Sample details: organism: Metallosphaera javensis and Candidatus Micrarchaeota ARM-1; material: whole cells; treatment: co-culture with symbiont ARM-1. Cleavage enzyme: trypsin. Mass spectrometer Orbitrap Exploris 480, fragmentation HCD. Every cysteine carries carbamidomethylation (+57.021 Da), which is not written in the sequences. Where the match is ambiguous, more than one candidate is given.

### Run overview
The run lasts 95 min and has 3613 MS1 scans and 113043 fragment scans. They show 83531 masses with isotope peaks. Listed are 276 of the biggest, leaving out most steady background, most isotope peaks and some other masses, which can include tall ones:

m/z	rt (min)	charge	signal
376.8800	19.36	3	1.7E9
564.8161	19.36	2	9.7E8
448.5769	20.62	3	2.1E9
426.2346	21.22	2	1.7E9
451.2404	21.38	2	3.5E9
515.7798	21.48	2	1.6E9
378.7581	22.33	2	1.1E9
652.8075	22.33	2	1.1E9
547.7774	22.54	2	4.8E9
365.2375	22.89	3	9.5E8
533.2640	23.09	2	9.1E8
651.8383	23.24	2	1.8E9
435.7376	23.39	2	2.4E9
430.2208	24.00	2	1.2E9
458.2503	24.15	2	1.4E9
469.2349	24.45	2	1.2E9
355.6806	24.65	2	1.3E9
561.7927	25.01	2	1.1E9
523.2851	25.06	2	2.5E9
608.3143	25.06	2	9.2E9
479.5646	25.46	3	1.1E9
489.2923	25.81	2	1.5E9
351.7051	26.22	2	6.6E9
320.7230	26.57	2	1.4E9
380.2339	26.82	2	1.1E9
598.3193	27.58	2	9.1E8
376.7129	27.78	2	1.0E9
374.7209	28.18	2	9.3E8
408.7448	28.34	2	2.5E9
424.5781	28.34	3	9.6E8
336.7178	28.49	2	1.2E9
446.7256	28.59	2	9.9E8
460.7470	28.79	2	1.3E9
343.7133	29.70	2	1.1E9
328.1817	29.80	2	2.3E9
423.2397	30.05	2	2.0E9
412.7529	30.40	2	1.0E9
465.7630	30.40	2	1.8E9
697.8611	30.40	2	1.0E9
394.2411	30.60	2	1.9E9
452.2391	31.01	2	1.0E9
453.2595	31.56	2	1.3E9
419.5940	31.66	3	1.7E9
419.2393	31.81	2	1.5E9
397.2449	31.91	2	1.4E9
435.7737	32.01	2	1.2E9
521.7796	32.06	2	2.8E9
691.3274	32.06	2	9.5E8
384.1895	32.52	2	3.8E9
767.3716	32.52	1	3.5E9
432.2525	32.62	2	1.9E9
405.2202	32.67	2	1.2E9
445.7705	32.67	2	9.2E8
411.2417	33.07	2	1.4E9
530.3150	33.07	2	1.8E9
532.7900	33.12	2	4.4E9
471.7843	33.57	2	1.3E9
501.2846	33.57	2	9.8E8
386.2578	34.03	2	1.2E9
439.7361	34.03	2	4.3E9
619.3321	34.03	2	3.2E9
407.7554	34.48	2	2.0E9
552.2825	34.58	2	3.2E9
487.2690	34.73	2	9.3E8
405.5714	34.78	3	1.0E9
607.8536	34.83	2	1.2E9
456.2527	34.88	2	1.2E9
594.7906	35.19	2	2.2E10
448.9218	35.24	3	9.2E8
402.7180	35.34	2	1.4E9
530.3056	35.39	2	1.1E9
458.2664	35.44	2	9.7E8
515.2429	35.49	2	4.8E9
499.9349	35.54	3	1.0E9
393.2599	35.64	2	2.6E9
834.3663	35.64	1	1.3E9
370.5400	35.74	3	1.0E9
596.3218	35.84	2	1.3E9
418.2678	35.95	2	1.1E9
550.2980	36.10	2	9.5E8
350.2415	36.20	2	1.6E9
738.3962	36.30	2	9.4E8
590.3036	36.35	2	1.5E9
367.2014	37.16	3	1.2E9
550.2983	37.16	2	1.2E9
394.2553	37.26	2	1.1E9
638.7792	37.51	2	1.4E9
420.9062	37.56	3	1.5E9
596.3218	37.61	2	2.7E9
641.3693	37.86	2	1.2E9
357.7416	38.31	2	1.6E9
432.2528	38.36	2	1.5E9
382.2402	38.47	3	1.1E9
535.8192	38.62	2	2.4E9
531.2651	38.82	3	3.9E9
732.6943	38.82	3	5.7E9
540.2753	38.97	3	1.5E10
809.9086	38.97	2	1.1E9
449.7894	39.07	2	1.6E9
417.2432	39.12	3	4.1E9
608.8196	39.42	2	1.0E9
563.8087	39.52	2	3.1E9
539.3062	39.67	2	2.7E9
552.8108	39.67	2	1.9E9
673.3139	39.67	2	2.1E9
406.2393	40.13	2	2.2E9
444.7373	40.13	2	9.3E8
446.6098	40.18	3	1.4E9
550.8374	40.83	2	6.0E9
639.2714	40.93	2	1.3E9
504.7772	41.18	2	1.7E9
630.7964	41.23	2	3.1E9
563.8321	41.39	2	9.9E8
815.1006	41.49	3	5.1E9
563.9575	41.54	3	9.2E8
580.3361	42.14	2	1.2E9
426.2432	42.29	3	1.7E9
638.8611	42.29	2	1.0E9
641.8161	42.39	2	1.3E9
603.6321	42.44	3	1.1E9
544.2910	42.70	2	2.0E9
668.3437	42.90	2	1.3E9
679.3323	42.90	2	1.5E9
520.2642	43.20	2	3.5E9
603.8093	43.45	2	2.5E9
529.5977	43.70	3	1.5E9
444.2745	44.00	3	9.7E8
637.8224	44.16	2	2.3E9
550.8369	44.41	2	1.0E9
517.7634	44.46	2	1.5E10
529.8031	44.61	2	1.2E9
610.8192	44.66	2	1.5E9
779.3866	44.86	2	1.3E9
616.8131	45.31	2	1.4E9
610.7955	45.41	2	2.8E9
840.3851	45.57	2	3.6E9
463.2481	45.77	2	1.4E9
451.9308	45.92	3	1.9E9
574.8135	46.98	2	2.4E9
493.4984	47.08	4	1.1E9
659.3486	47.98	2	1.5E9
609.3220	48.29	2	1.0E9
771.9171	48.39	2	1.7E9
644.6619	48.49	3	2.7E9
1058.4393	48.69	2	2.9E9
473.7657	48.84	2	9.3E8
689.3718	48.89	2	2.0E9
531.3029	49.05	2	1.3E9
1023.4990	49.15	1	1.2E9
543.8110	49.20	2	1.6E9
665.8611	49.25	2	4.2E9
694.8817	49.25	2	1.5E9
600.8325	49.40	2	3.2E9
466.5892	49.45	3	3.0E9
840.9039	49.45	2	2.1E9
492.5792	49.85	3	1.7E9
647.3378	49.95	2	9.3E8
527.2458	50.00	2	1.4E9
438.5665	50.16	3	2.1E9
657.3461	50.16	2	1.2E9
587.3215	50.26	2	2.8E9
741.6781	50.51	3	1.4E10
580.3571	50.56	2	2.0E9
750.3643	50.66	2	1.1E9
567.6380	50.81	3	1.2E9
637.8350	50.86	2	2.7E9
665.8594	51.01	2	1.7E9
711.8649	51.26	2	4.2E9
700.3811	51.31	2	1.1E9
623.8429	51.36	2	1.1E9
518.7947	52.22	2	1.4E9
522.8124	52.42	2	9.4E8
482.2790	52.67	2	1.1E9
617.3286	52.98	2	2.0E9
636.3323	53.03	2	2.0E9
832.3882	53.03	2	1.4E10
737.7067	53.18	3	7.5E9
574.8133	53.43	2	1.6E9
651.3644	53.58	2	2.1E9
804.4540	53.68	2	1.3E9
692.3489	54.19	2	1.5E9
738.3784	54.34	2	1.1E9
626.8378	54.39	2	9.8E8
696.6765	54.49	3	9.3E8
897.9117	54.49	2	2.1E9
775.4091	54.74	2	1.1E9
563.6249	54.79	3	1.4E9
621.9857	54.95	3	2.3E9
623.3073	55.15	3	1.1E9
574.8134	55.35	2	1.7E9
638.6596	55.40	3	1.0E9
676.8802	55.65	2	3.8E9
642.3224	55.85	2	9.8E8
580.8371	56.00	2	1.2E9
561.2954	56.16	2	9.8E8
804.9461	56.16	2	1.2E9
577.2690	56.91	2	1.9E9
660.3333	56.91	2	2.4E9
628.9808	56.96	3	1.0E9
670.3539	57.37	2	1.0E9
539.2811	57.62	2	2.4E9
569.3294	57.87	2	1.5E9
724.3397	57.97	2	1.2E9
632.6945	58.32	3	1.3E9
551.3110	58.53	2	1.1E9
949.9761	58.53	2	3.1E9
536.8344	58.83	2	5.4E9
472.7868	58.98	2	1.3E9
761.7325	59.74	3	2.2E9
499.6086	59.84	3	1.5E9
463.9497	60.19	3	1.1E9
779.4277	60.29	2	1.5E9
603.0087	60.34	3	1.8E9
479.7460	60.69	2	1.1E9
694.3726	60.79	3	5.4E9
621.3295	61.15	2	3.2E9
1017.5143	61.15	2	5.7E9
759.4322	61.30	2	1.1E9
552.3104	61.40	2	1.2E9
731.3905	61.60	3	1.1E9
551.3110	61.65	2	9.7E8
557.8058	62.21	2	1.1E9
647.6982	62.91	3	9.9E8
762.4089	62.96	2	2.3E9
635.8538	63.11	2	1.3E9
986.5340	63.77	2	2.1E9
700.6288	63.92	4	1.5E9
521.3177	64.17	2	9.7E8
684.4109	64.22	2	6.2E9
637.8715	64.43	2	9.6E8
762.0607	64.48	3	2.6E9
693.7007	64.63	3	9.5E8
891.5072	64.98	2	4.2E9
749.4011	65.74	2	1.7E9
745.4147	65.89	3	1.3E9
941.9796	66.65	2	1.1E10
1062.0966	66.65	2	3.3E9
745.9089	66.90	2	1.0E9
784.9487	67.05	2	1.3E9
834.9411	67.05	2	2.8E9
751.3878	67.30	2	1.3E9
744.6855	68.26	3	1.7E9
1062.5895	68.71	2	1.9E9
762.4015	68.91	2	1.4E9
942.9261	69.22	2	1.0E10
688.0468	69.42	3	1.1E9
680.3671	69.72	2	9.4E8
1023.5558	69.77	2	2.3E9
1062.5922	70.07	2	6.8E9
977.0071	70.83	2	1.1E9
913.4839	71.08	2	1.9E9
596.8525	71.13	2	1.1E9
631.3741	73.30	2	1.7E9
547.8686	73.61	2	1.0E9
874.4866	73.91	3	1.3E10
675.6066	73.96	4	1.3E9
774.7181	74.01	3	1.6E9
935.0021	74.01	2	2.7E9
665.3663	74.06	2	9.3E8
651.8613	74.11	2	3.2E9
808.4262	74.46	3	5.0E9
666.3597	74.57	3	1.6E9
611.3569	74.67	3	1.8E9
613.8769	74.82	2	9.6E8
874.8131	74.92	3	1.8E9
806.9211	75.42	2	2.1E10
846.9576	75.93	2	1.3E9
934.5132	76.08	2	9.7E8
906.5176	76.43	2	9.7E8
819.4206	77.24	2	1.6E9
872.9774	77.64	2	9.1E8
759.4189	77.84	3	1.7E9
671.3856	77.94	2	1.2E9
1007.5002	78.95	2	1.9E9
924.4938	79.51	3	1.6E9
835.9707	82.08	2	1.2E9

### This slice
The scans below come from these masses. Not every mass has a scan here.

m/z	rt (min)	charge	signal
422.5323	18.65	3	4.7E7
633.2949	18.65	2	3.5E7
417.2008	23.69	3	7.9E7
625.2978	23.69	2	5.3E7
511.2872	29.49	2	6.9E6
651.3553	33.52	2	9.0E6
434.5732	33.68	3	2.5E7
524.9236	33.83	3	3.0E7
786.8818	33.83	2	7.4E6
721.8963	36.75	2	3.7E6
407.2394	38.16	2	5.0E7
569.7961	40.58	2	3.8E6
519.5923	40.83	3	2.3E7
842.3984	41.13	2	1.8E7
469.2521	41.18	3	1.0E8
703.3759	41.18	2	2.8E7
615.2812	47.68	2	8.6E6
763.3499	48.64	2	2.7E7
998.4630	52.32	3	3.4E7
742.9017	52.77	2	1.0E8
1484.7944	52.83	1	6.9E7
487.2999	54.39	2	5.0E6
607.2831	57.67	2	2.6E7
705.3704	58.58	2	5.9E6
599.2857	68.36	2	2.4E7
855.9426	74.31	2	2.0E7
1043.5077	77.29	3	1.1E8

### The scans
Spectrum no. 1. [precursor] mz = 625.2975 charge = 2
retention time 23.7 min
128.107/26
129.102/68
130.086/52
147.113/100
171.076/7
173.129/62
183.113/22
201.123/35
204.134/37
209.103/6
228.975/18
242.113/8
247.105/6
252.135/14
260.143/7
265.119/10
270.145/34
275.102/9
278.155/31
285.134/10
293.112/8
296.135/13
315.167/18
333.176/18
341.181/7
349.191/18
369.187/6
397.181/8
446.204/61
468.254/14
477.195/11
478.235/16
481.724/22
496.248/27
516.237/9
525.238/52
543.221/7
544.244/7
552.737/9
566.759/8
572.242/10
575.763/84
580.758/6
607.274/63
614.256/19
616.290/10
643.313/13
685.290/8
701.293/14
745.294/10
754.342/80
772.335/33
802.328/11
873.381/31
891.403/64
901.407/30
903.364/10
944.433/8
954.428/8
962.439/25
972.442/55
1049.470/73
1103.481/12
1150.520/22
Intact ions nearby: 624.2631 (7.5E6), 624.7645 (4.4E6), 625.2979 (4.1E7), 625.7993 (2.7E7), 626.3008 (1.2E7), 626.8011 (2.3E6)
Assignment: VTSAHFEEAMK (secure)
Ions assigned: y1-H2O 129.102, y1-NH3 130.086, y1 147.113, a2 173.129, b2-H2O 183.113, b2 201.123, int. AH 209.103, y2-H2O 260.143, b3-H2O 270.145, y2 278.155, int. HF 285.134, int. SAH 296.135, b4-H2O 341.181, y3 349.191, int. TSAH 397.181, y7++ 446.204, a5 468.254, int. FEEA 477.195, y4 478.235, y8++ 481.724, b5 496.248, y9-H2O++ 516.237, y9++ 525.238, int. HFEE 543.221, y10-H2O++ 566.759, y10++ 575.763, y5 607.274, precursor-H2O++ 616.290, b6 643.313, y6 754.342, y7-H2O 873.381, y7 891.403, b8 901.407, y8-H2O 944.433, b9-H2O 954.428, y8 962.439, b9 972.442, y9 1049.470, b10 1103.481, y10 1150.520

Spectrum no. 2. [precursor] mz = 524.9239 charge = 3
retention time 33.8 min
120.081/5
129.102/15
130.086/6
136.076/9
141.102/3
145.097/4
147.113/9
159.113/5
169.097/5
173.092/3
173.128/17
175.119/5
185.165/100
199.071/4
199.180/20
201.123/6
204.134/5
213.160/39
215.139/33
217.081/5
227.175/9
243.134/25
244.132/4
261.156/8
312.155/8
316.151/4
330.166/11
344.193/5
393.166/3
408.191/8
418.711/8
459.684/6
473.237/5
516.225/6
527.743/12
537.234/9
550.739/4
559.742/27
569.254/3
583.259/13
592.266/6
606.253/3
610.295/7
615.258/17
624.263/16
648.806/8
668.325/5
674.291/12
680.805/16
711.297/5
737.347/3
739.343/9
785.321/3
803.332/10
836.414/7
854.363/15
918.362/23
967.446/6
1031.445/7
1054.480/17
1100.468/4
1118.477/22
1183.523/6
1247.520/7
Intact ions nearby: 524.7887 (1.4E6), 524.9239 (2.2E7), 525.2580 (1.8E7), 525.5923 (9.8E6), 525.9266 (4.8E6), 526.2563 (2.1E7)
Assignment: VLLESLDEHEM(ox)GGK (secure)
Ions assigned: y1-H2O 129.102, y1-NH3 130.086, y1 147.113, int. SL-CO 173.128, a2 185.165, int. ES-H2O 199.071, int. LL-CO 199.180, int. SL 201.123, y2 204.134, b2 213.160, int. LE-CO 215.139, int. ES 217.081, int. LL 227.175, int. LE 243.134, y3-NH3 244.132, y3 261.156, int. LES-H2O 312.155, int. SLD 316.151, int. LES 330.166, y4-CH4SO 344.193, y7-H2O++ 393.166, y4 408.191, y8++ 459.684, y5-CH4SO 473.237, y9++ 516.225, y10-CH4SO++ 527.743, y5 537.234, y10-H2O++ 550.739, y10++ 559.742, y11-CH4SO++ 592.266, y6-CH4SO 610.295, y11-H2O++ 615.258, y11++ 624.263, y12-CH4SO++ 648.806, y6 674.291, y12++ 680.805, y13++ 737.347, y7-H2O 785.321, y7 803.332, y8-CH4SO 854.363, y8 918.362, y9-CH4SO 967.446, y9 1031.445, y10-CH4SO 1054.480, y10-H2O 1100.468, y10 1118.477, y11-CH4SO 1183.523, y11 1247.520

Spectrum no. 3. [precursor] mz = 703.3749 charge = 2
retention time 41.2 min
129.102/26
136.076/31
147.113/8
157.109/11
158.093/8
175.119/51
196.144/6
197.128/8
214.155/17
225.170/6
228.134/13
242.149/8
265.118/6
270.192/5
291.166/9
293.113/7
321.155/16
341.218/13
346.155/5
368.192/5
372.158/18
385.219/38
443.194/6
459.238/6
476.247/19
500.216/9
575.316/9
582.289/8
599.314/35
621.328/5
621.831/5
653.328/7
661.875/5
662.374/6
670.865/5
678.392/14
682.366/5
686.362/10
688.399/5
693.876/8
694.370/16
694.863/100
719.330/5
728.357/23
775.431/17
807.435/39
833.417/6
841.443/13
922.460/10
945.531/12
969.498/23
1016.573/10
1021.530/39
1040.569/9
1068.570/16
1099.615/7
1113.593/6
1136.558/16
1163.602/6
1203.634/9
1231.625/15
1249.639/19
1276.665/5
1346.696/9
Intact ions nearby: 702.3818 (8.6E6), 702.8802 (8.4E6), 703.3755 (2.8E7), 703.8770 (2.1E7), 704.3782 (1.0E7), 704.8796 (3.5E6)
Assignment: RLDVDEIQVYR (secure)
Ions assigned: imm. Y 136.076, y1-H2O 157.109, y1-NH3 158.093, y1 175.119, int. IQ-CO 214.155, int. QV 228.134, int. IQ 242.149, b2 270.192, y2-NH3 321.155, int. IQV 341.218, b3-NH3 368.192, b3 385.219, b8-H2O++ 476.247, b5-NH3 582.289, b5 599.314, y5 678.392, precursor-H2O++ 694.370, precursor-NH3++ 694.863, b6 728.357, y6 807.435, b7 841.443, y7 922.460, b8 969.498, y8 1021.530, a9 1040.569, b9 1068.570, y9 1136.558, a10 1203.634, b10 1231.625, y10 1249.639

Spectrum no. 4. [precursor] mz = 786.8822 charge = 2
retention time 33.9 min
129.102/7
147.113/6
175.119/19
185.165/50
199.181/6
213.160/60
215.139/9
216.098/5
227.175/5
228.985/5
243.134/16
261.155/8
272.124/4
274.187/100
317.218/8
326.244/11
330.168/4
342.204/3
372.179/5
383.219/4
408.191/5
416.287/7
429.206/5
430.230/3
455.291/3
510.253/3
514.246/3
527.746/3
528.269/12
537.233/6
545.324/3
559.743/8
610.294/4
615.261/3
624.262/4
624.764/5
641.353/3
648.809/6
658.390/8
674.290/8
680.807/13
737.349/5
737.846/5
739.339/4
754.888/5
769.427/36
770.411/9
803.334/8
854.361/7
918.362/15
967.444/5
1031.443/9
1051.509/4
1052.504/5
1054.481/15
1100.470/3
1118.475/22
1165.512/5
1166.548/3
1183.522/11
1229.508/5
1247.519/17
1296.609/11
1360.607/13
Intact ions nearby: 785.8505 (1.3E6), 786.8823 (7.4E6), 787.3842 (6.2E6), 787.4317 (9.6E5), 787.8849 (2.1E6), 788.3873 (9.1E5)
Same neutral mass as scan 2, at another charge and at about the same time. The peaks in common include that scan's y8, y9, y10, y10++, y11, y11++, y12++ and y13++.
Assignment: VLLESLDEHEM(ox)GGK (secure)
Ions assigned: y1-H2O 129.102, y1 147.113, a2 185.165, int. LL-CO 199.181, b2 213.160, int. LE-CO 215.139, int. LL 227.175, int. LE 243.134, y3 261.155, b3 326.244, int. LES 330.168, y4 408.191, b4 455.291, y10-CH4SO++ 527.746, y5 537.233, y10++ 559.743, y6-CH4SO 610.294, y11-H2O++ 615.261, y11++ 624.262, y11++ 13C 624.764, y12-CH4SO++ 648.809, y6 674.290, y12++ 680.807, y13++ 737.349, y13++ 13C 737.846, y7-CH4SO 739.339, precursor-CH4SO++ 754.888, y7 803.334, y8-CH4SO 854.361, y8 918.362, y9-CH4SO 967.444, y9 1031.443, y10-CH4SO 1054.481, y10-H2O 1100.470, y10 1118.475, y11-CH4SO 1183.522, y11-H2O 1229.508, y11 1247.519, y12-CH4SO 1296.609, y12 1360.607

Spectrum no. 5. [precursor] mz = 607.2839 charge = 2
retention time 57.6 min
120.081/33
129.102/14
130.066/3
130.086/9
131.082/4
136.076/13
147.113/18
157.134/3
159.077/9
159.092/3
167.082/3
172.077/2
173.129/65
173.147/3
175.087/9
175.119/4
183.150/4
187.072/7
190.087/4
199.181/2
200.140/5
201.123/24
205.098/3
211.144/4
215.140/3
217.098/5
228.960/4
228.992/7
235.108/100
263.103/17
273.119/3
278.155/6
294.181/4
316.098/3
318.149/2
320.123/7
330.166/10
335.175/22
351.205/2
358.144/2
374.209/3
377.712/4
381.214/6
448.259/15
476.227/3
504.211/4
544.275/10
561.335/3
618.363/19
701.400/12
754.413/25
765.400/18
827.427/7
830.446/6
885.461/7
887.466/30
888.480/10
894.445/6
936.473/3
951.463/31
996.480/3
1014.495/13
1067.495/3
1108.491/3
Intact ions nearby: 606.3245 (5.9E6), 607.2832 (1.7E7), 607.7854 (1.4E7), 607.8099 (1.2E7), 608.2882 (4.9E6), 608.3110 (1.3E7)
Assignment: DFGEM(ox)GLLGMK (secure)
Ions assigned: imm. F 120.081, y1-H2O 129.102, y1-NH3 130.086, y1 147.113, int. GE-CO 159.077, int. GE 187.072, int. FG 205.098, a2 235.108, b2 263.103, y2 278.155, y3-NH3 318.149, b3 320.123, y3 335.175, y4 448.259, y6 618.363, y7-CH4SO 701.400, y7 765.400, y8-CH4SO 830.446, y9-CH4SO 887.466, y8 894.445, y9 951.463

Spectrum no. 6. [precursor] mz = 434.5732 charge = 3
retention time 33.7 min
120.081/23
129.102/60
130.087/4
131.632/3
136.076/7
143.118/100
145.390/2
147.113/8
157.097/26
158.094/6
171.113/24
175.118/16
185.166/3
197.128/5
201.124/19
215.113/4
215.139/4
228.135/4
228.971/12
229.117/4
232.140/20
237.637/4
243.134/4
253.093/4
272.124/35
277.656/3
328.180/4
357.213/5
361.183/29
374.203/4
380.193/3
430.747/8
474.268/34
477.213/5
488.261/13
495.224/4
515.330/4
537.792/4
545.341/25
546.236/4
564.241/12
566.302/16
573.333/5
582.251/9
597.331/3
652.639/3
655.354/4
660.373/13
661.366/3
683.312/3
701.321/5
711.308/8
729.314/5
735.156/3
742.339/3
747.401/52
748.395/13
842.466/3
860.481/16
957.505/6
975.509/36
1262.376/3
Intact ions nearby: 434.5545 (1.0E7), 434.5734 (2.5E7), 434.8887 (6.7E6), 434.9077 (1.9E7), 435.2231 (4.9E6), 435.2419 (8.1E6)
Assignment: AVGVDLSDERLK (secure)
Ions assigned: y1-H2O 129.102, y1-NH3 130.087, a2 143.118, y1 147.113, int. VG 157.097, b2 171.113, int. LS 201.124, b3 228.135, int. DL 229.117, int. GVD 272.124, y6++ 374.203, y7++ 430.747, y8++ 488.261, y9++ 537.792, y4 545.341, y10++ 566.302, y5 660.373, y6 747.401, y7-H2O 842.466, y7 860.481, y8-H2O 957.505, y8 975.509

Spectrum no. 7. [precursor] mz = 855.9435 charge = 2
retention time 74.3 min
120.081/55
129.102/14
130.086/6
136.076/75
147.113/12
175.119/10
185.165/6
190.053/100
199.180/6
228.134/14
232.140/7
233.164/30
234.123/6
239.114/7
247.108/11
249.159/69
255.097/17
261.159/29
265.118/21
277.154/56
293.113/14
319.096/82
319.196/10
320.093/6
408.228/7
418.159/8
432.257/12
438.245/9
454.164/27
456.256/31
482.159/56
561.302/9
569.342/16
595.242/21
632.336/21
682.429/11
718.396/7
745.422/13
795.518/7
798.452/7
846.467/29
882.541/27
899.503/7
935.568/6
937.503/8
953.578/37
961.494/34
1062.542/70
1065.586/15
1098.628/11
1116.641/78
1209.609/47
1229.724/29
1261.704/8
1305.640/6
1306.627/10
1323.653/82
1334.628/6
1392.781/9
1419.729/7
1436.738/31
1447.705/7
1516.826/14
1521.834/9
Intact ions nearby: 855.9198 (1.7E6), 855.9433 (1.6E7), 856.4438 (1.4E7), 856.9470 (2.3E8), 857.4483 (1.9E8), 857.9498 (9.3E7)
Assignment: (ac)-M(ox)EYIYASLLLHTAK (secure)
Ions assigned: y1-H2O 129.102, y1-NH3 130.086, imm. Y 136.076, y1 147.113, b1 190.053, int. HT 239.114, int. YI-CO 249.159, b2-CH4SO 255.097, int. EY-CO 265.118, int. YI 277.154, int. EY 293.113, b2 319.096, y3 319.196, b3-CH4SO 418.159, y4-H2O 438.245, a3 454.164, y4 456.256, b3 482.159, y5 569.342, b4 595.242, y6 682.429, y8 882.541, y9-H2O 935.568, y9 953.578, y10-H2O 1098.628, y10 1116.641, y11 1229.724, y12 1392.781, y13 1521.834

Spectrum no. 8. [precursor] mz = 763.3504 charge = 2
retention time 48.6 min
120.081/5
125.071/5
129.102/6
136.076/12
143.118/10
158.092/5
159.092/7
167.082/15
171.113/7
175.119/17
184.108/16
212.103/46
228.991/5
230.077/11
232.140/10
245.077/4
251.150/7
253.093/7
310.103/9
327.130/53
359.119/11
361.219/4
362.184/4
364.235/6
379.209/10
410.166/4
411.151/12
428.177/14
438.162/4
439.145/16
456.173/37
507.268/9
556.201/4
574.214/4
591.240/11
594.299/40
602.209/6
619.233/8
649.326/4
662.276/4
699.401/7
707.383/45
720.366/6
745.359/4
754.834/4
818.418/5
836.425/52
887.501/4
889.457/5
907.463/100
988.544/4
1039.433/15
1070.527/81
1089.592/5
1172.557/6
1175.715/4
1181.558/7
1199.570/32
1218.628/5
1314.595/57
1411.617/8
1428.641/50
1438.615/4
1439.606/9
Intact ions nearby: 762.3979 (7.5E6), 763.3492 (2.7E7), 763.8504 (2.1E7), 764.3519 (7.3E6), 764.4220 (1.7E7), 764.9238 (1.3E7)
Assignment: PNDEYAELSQFGR (probable) or PNDEYAEISQFGR (outside chance)
The sequence fits with Ile and with Leu.
Ions assigned (top candidate): imm. F 120.081, imm. Y 136.076, y1-NH3 158.092, y1 175.119, a2 184.108, b2 212.103, int. ND 230.077, y2 232.140, int. DE 245.077, b3-NH3 310.103, b3 327.130, int. NDE 359.119, y3-NH3 362.184, y3 379.209, a4 428.177, b4-H2O 438.162, b4-NH3 439.145, b4 456.173, y4 507.268, a5 591.240, y5 594.299, b5-NH3 602.209, b5 619.233, y6 707.383, precursor-NH3++ 754.834, y7-H2O 818.418, y7 836.425, y8-H2O 889.457, y8 907.463, y9 1070.527, y10-H2O 1181.558, y10 1199.570, y11 1314.595, y12-NH3 1411.617, y12 1428.641

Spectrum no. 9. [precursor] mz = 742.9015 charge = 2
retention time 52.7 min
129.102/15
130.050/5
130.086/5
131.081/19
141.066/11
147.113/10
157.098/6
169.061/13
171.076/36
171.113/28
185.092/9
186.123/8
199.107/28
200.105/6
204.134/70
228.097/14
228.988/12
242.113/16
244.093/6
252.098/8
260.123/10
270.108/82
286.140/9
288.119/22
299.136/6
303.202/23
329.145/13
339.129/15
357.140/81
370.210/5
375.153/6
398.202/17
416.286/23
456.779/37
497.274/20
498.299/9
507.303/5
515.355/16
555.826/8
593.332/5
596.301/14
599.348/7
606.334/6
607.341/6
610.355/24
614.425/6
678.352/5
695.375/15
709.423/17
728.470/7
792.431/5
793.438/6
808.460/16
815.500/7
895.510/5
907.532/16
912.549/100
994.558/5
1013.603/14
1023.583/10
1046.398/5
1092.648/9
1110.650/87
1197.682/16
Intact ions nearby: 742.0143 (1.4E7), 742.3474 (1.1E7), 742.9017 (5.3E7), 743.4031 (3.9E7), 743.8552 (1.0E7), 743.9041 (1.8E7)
Assignment: (ac)-SGTSPTPSNVVLVGK (secure)
Ions assigned: y1-H2O 129.102, b1 130.050, y1-NH3 130.086, y1 147.113, int. VG 157.098, b2-H2O 169.061, int. PT-CO 171.113, int. SP 185.092, y2-H2O 186.123, int. PT 199.107, y2 204.134, a3 260.123, b3-H2O 270.108, int. TSP 286.140, b3 288.119, int. PSN 299.136, y3 303.202, b4-H2O 357.140, b4 375.153, int. PSNV 398.202, y4 416.286, y9++ 456.779, int. PSNVV 497.274, y10-H2O++ 498.299, y10++ 507.303, y5 515.355, y11++ 555.826, int. PTPSNV 596.301, y12++ 599.348, int. PSNVVL 610.355, y6 614.425, y7 728.470, y8 815.500, y9 912.549, y10 1013.603, y11-H2O 1092.648, y11 1110.650, y12 1197.682

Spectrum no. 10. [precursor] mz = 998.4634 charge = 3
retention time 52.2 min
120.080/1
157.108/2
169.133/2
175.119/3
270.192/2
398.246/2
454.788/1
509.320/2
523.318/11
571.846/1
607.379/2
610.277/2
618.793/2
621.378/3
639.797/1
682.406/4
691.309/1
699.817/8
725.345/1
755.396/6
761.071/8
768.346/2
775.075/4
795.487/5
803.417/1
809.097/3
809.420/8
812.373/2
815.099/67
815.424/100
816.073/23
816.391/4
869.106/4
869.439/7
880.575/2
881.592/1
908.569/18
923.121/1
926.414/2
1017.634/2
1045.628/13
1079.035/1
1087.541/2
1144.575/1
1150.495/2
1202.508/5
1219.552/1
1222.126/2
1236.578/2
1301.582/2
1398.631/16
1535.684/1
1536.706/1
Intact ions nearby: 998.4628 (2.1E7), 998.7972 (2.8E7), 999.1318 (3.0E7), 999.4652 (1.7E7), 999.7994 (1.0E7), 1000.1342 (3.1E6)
Assignment: no confident match

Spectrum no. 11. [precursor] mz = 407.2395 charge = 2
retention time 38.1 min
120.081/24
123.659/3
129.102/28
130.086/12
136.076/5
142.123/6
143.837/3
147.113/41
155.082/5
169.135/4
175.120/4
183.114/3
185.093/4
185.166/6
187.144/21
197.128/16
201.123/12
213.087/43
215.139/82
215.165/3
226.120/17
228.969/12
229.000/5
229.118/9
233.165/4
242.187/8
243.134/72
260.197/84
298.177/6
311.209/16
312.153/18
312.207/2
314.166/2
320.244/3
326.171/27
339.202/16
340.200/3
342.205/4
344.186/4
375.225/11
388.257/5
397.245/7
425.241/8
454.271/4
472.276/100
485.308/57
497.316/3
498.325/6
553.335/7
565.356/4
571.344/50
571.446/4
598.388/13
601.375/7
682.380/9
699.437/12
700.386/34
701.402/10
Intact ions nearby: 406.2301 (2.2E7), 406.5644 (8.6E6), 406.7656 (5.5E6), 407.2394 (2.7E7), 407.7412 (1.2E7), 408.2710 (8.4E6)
Assignment: IEVPDLK (probable)
Ions assigned: y1-H2O 129.102, y1-NH3 130.086, y1 147.113, int. VP-CO 169.135, int. PD-CO 185.093, int. VP 197.128, int. EV-CO 201.123, int. PD 213.087, a2 215.139, int. EV 229.118, y2-H2O 242.187, b2 243.134, y2 260.197, int. VPD 312.153, int. EVP 326.171, b3 342.205, y3 375.225, int. VPDL 425.241, y4-H2O 454.271, y4 472.276, y5-H2O 553.335, y5 571.344, y6-H2O 682.380, y6 700.386

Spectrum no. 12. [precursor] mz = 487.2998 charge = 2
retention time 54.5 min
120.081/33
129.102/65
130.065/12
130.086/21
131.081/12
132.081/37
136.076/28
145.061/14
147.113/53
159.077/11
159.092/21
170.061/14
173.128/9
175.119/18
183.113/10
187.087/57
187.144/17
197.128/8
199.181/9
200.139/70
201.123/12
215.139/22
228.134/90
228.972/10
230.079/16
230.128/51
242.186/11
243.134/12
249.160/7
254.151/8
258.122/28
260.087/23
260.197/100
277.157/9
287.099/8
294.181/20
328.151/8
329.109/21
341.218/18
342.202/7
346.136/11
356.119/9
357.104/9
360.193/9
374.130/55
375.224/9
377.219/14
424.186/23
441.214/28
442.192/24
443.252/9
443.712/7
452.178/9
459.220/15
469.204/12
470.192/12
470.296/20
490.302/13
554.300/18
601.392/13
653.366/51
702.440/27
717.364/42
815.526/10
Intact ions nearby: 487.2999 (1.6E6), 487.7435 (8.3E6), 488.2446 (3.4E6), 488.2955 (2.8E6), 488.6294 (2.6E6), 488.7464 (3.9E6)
Assignment: GTLTILDIK (secure)
Ions assigned: y1-H2O 129.102, y1-NH3 130.086, a2 131.081, y1 147.113, b2 159.077, y2-H2O 242.186, b3-H2O 254.151, y2 260.197, y3 375.224, y4-H2O 470.296, y5 601.392, y6 702.440, y7 815.526

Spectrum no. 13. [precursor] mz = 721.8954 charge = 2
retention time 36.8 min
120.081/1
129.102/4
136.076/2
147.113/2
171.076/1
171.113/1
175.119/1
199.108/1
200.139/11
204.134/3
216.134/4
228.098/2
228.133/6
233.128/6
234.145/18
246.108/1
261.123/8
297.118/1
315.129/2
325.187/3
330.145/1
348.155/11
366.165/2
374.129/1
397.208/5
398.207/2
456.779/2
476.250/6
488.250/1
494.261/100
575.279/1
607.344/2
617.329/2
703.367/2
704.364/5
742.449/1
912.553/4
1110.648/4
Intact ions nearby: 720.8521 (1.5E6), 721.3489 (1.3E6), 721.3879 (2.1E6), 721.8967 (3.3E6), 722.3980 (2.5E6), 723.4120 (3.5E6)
Compared with scan 9, this peptide measures about 42.01 Da lighter. Recurring here: scan 9's y1, y2, y9, y9++ and y11. Shifted by that mass: scan 9's b3 to 246.108.
Assignment: SGTSPTPSNVVLVGK (probable)
Ions assigned: y1-H2O 129.102, y1 147.113, y2 204.134, b3-H2O 228.098, b3 246.108, b4-H2O 315.129, y9++ 456.779, y9 912.553, y11 1110.648

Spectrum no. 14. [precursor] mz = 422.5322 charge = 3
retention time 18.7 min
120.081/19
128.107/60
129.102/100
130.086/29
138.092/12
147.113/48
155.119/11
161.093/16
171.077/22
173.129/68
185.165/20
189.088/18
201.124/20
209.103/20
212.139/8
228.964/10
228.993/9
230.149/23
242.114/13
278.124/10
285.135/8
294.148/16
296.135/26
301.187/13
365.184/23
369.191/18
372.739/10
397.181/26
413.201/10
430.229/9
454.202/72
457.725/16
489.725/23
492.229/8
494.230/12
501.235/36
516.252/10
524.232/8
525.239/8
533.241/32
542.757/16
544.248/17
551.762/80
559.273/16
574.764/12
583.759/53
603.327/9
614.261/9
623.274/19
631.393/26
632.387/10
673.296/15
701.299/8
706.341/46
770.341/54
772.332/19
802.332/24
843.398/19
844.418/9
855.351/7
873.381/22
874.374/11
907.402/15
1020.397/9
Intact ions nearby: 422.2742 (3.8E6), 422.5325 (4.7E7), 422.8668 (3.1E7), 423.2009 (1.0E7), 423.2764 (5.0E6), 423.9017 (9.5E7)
Against scan 1, this peptide measures about 15.99 Da heavier. The peaks in common include that scan's b2 and y1. Moved by the same mass: that scan's y2 to 294.148, y3 to 365.184, y4 to 494.230, y5 to 623.274, y6 to 770.341.
Assignment: VTSAHFEEAM(ox)K (secure)
Ions assigned: imm. F 120.081, y1-H2O 129.102, y1-NH3 130.086, y1 147.113, a2 173.129, b2 201.124, y2-CH4SO 230.149, int. SAH-H2O 278.124, y2 294.148, int. SAH 296.135, y3-CH4SO 301.187, y3 365.184, int. TSAH 397.181, y4-CH4SO 430.229, y7++ 454.202, y8-CH4SO++ 457.725, y8++ 489.725, y4 494.230, y9-H2O++ 524.232, y9++ 533.241, y10-CH4SO++ 551.762, y5-CH4SO 559.273, y10-H2O++ 574.764, y10++ 583.759, y5 623.274, y6-CH4SO 706.341, y6 770.341, y7-CH4SO 843.398, y7 907.402

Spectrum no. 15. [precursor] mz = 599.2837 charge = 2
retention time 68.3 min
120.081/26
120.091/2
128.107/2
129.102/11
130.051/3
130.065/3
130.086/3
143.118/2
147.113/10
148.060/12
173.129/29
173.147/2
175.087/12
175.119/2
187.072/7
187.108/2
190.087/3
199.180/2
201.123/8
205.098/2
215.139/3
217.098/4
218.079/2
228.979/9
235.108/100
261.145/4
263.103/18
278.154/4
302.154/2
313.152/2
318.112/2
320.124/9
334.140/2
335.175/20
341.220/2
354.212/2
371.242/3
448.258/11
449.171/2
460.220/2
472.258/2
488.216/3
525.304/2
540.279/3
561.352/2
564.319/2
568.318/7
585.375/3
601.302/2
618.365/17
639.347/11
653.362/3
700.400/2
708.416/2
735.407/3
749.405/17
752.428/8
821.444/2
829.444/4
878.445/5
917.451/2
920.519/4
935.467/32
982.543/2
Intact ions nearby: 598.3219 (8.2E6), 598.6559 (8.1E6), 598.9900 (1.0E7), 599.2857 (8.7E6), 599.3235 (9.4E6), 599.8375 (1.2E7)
Against scan 5, the neutral mass is about 16.00 Da lighter. Shared peaks include that scan's b2, b3, y1, y2, y3, y4 and y6. Shifted by that mass: that scan's y7 to 749.405, y8 to 878.445, y9 to 935.467.
Assignment: DFGEMGLLGMK (secure)
Ions assigned: imm. F 120.081, y1-H2O 129.102, y1-NH3 130.086, y1 147.113, int. GE 187.072, int. FG 205.098, a2 235.108, b2 263.103, y2 278.154, int. MGL 302.154, int. GEM 318.112, b3 320.124, int. FGE 334.140, y3 335.175, int. GLLG 341.220, y4 448.258, b4 449.171, y6 618.365, y7 749.405, y8 878.445, y9-H2O 917.451, y9 935.467

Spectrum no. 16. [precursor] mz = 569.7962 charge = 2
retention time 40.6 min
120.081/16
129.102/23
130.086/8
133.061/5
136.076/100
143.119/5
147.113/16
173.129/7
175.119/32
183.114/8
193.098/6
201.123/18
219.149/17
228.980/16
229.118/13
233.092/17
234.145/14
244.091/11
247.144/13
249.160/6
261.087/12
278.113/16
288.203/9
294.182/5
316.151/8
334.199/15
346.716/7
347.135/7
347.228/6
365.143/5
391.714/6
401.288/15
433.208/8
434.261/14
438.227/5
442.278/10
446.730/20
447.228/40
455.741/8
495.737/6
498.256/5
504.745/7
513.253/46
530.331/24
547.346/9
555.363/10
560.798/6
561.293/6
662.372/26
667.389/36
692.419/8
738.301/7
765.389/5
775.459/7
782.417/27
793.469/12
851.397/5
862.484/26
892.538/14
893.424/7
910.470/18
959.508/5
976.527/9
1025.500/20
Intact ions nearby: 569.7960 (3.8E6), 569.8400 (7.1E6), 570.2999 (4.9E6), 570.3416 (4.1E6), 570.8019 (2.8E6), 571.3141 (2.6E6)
Assignment: LDQDHELLR (secure)
Ions assigned: y1 175.119, a2 201.123, b2 229.118, int. DQ 244.091, y2 288.203, y5++ 334.199, y6++ 391.714, y3 401.288, y7-H2O++ 446.730, y7-NH3++ 447.228, y7++ 455.741, y8-NH3++ 504.745, y8++ 513.253, y4 530.331, precursor-H2O++ 560.798, precursor-NH3++ 561.293, y5 667.389, b6 738.301, y6-NH3 765.389, y6 782.417, b7 851.397, y7 910.470, y8 1025.500

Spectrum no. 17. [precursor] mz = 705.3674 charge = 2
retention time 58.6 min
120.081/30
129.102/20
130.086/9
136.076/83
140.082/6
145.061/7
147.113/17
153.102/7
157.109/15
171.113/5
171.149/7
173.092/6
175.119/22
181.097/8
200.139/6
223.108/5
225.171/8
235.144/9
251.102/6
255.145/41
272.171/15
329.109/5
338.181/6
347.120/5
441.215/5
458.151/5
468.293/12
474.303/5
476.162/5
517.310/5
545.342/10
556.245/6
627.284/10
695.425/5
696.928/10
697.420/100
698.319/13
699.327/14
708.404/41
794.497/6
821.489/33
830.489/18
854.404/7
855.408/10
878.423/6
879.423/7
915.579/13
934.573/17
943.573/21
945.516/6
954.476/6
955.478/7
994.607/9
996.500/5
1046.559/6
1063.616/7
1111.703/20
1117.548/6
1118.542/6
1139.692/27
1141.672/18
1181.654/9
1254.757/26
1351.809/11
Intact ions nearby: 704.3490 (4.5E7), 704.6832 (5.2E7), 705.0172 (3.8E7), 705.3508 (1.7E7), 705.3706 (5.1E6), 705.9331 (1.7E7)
Assignment: SGSDELIYASLVR (secure)
Ions assigned: imm. Y 136.076, b2 145.061, y1-H2O 157.109, y1 175.119, b4-H2O 329.109, b4 347.120, b5-H2O 458.151, y4 474.303, b5 476.162, y5 545.342, y6 708.404, y7 821.489, y8 934.573, y9 1063.616, b11-H2O 1118.542
Probably mixed in: RLFSLVNIPVPR [z=2] - y2 272.171, y4 468.293, b7 830.489, b8 943.573, y9 994.607, b10 1139.692, y10 1141.672, y11 1254.757

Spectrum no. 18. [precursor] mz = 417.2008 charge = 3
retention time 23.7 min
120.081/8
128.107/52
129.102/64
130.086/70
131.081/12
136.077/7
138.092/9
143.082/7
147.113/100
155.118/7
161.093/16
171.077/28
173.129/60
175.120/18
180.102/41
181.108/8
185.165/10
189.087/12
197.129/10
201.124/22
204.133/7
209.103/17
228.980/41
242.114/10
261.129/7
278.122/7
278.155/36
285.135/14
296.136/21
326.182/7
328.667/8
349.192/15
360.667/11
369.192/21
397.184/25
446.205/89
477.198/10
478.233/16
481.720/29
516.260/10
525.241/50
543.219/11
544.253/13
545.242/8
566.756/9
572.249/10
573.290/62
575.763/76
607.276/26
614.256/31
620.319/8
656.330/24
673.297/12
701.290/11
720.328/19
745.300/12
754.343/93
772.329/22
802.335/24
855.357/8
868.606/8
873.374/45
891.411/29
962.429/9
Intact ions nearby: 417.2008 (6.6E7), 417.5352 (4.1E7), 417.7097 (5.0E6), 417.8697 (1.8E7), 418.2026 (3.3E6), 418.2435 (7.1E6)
Same neutral mass as scan 1, in a different charge state and at about the same time. The peaks in common include scan 1's y5, y6, y7, y7++, y8, y8++, y9++ and y10++.
Assignment: VTSAHFEEAMK (secure)
Ions assigned: imm. F 120.081, y1-H2O 129.102, y1-NH3 130.086, y1 147.113, int. TS-CO 161.093, int. TS-H2O 171.077, a2 173.129, int. AH-CO 181.108, int. TS 189.087, b2 201.124, int. AH 209.103, y2-NH3 261.129, y2 278.155, int. HF 285.135, int. SAH 296.136, y3 349.192, int. TSAH 397.184, y7++ 446.205, int. FEEA 477.198, y4 478.233, y8++ 481.720, y9++ 525.241, int. HFEE 543.219, y10-H2O++ 566.756, y10++ 575.763, y5 607.276, y6 754.343, y7 891.411, y8 962.429

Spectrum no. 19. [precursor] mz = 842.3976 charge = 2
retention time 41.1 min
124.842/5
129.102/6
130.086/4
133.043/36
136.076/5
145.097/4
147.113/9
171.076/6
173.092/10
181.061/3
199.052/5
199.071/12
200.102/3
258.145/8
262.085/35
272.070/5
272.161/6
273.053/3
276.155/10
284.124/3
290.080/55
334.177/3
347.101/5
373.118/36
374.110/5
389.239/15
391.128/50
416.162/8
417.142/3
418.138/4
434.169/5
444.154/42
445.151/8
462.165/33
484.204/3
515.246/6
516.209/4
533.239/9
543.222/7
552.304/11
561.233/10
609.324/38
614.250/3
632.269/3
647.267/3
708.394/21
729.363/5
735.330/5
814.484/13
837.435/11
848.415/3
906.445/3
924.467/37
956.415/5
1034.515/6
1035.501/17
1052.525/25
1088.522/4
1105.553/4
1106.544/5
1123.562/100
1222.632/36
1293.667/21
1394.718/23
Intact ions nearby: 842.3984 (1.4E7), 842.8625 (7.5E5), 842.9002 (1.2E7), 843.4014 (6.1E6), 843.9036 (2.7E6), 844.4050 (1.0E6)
Assignment: CETAVAQSEVGYLEK (secure)
Ions assigned: y1-H2O 129.102, y1-NH3 130.086, a1 133.043, imm. Y 136.076, int. TA-CO 145.097, y1 147.113, int. TA 173.092, int. AQ 200.102, y2-H2O 258.145, a2 262.085, b2-H2O 272.070, int. TAV 272.161, y2 276.155, b2 290.080, int. GYL 334.177, b3-H2O 373.118, y3 389.239, b3 391.128, a4 434.169, b4-H2O 444.154, b4 462.165, a5 533.239, b5-H2O 543.222, y4 552.304, b5 561.233, y5 609.324, b6 632.269, y6 708.394, y7 837.435, y8 924.467, y9-H2O 1034.515, y9-NH3 1035.501, y9 1052.525, y10-H2O 1105.553, y10-NH3 1106.544, y10 1123.562, y11 1222.632, y12 1293.667, y13 1394.718

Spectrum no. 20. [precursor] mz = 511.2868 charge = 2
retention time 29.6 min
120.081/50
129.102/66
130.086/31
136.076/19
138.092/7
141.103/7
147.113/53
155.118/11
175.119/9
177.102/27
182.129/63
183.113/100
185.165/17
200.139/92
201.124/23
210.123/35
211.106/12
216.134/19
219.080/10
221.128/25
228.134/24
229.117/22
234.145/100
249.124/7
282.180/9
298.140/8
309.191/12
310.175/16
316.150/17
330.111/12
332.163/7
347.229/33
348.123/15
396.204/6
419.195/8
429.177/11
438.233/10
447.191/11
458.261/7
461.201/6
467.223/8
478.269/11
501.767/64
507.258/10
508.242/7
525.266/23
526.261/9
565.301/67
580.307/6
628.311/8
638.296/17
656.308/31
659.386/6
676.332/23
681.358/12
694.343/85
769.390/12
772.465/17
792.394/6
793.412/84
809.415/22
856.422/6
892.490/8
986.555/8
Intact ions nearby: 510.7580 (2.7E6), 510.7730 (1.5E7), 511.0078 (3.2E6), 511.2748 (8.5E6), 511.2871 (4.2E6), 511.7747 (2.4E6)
Assignment: LVQTIYER (probable)
Ions assigned: imm. Y 136.076, y1 175.119, a2 185.165, y6-H2O++ 396.204, y3 467.223, y4 580.307, y5 681.358, y6-NH3 792.394, y6 809.415

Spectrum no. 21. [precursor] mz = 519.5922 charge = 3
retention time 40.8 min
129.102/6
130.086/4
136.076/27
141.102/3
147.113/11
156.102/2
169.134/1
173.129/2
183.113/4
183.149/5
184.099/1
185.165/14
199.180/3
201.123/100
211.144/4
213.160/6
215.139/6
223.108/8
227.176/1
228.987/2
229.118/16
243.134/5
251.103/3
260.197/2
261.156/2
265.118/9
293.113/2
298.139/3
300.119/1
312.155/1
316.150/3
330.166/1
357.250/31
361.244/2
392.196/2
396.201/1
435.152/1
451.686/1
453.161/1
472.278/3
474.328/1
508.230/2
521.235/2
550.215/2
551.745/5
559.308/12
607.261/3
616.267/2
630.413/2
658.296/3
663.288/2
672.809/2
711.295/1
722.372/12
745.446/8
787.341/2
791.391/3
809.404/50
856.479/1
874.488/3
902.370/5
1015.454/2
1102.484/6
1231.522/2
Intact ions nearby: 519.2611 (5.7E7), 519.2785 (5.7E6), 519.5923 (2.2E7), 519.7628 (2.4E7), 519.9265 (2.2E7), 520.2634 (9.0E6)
Compared with scan 4, this peptide measures about 16.00 Da lighter. Recurring here: that scan's b2, y1 and y3. Moved by the same mass: that scan's y4 to 392.196, y5 to 521.235, y6 to 658.296, y7 to 787.341, y8 to 902.370.
Assignment: VLLESLDEHEMGGK (secure)
Ions assigned: y1-H2O 129.102, y1-NH3 130.086, y1 147.113, a2 185.165, b2 213.160, y3 261.156, y4 392.196, y8++ 451.686, y9++ 508.230, y5 521.235, y10++ 551.745, y11-H2O++ 607.261, y11++ 616.267, y6 658.296, y12++ 672.809, y7 787.341, y8 902.370, y9 1015.454, y10 1102.484, y11 1231.522

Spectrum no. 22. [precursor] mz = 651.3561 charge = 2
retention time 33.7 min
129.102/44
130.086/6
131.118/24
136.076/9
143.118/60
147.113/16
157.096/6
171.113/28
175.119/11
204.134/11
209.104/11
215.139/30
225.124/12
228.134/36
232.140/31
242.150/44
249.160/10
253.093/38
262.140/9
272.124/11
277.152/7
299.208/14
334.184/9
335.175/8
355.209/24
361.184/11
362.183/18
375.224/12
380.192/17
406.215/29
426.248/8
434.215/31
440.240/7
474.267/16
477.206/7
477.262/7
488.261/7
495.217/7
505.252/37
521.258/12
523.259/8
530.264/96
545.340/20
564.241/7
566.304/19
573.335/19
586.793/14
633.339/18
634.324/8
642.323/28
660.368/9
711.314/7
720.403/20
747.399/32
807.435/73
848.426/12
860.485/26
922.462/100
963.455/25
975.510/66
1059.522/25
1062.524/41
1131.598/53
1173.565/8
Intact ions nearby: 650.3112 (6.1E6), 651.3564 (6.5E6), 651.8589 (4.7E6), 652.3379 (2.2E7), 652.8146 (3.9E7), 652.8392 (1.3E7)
The same neutral mass as scan 6, at another charge and at about the same time. The peaks in common include that scan's y1, y4, y5, y6, y7, y8, y8++ and y10++.
Assignment: AVGVDLSDERLK (secure)
Ions assigned: y1-H2O 129.102, y1-NH3 130.086, a2 143.118, y1 147.113, b2 171.113, b3 228.134, int. GVD 272.124, y8++ 488.261, y4 545.340, y10++ 566.304, y5 660.368, y6 747.399, y7 860.485, y8 975.510, y10 1131.598
Probably mixed in: IQVDGNTAVAMGK [z=2] - y2 204.134, b2 242.150, y3 335.175, y9 848.426, y10 963.455, y11 1062.524

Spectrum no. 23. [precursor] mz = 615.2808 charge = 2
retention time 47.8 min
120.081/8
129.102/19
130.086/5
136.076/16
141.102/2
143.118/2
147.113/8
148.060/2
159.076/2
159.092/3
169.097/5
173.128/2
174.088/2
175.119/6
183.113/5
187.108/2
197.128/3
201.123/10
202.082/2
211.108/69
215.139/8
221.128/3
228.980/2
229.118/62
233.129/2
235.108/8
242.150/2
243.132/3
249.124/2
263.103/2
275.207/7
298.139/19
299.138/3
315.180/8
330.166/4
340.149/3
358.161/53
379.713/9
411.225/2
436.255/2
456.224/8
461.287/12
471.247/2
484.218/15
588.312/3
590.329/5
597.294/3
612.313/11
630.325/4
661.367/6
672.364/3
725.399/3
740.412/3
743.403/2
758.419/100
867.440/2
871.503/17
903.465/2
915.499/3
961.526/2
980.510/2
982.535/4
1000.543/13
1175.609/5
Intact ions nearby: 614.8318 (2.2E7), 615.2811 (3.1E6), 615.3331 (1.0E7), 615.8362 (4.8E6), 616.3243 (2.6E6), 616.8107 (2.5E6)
Assignment: DFGEM(ox)GLLGM(ox)K (uncertain)
Ions assigned: imm. F 120.081, y1-H2O 129.102, y1-NH3 130.086, y1 147.113, a2 235.108, b2 263.103, y9-CH4SO 903.465

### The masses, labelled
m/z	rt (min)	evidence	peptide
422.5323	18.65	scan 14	VTSAHFEEAM(ox)K
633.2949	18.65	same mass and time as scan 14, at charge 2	VTSAHFEEAM(ox)K
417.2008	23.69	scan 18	VTSAHFEEAMK
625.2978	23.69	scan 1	VTSAHFEEAMK
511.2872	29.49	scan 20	LVQTIYER
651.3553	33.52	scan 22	AVGVDLSDERLK
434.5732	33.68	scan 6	AVGVDLSDERLK
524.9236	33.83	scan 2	VLLESLDEHEM(ox)GGK
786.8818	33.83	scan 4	VLLESLDEHEM(ox)GGK
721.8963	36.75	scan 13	SGTSPTPSNVVLVGK
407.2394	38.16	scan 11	IEVPDLK
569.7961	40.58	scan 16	LDQDHELLR
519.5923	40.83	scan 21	VLLESLDEHEMGGK
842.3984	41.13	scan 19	CETAVAQSEVGYLEK
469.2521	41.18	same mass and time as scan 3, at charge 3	RLDVDEIQVYR
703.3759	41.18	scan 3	RLDVDEIQVYR
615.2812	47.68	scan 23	DFGEM(ox)GLLGM(ox)K (uncertain)
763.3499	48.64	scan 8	PNDEYAELSQFGR
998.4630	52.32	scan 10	unlabelled
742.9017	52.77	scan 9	(ac)-SGTSPTPSNVVLVGK
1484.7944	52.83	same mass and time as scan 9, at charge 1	(ac)-SGTSPTPSNVVLVGK
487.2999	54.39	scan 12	GTLTILDIK
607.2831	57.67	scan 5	DFGEM(ox)GLLGMK
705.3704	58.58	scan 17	SGSDELIYASLVR
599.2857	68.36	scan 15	DFGEMGLLGMK
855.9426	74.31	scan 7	(ac)-M(ox)EYIYASLLLHTAK
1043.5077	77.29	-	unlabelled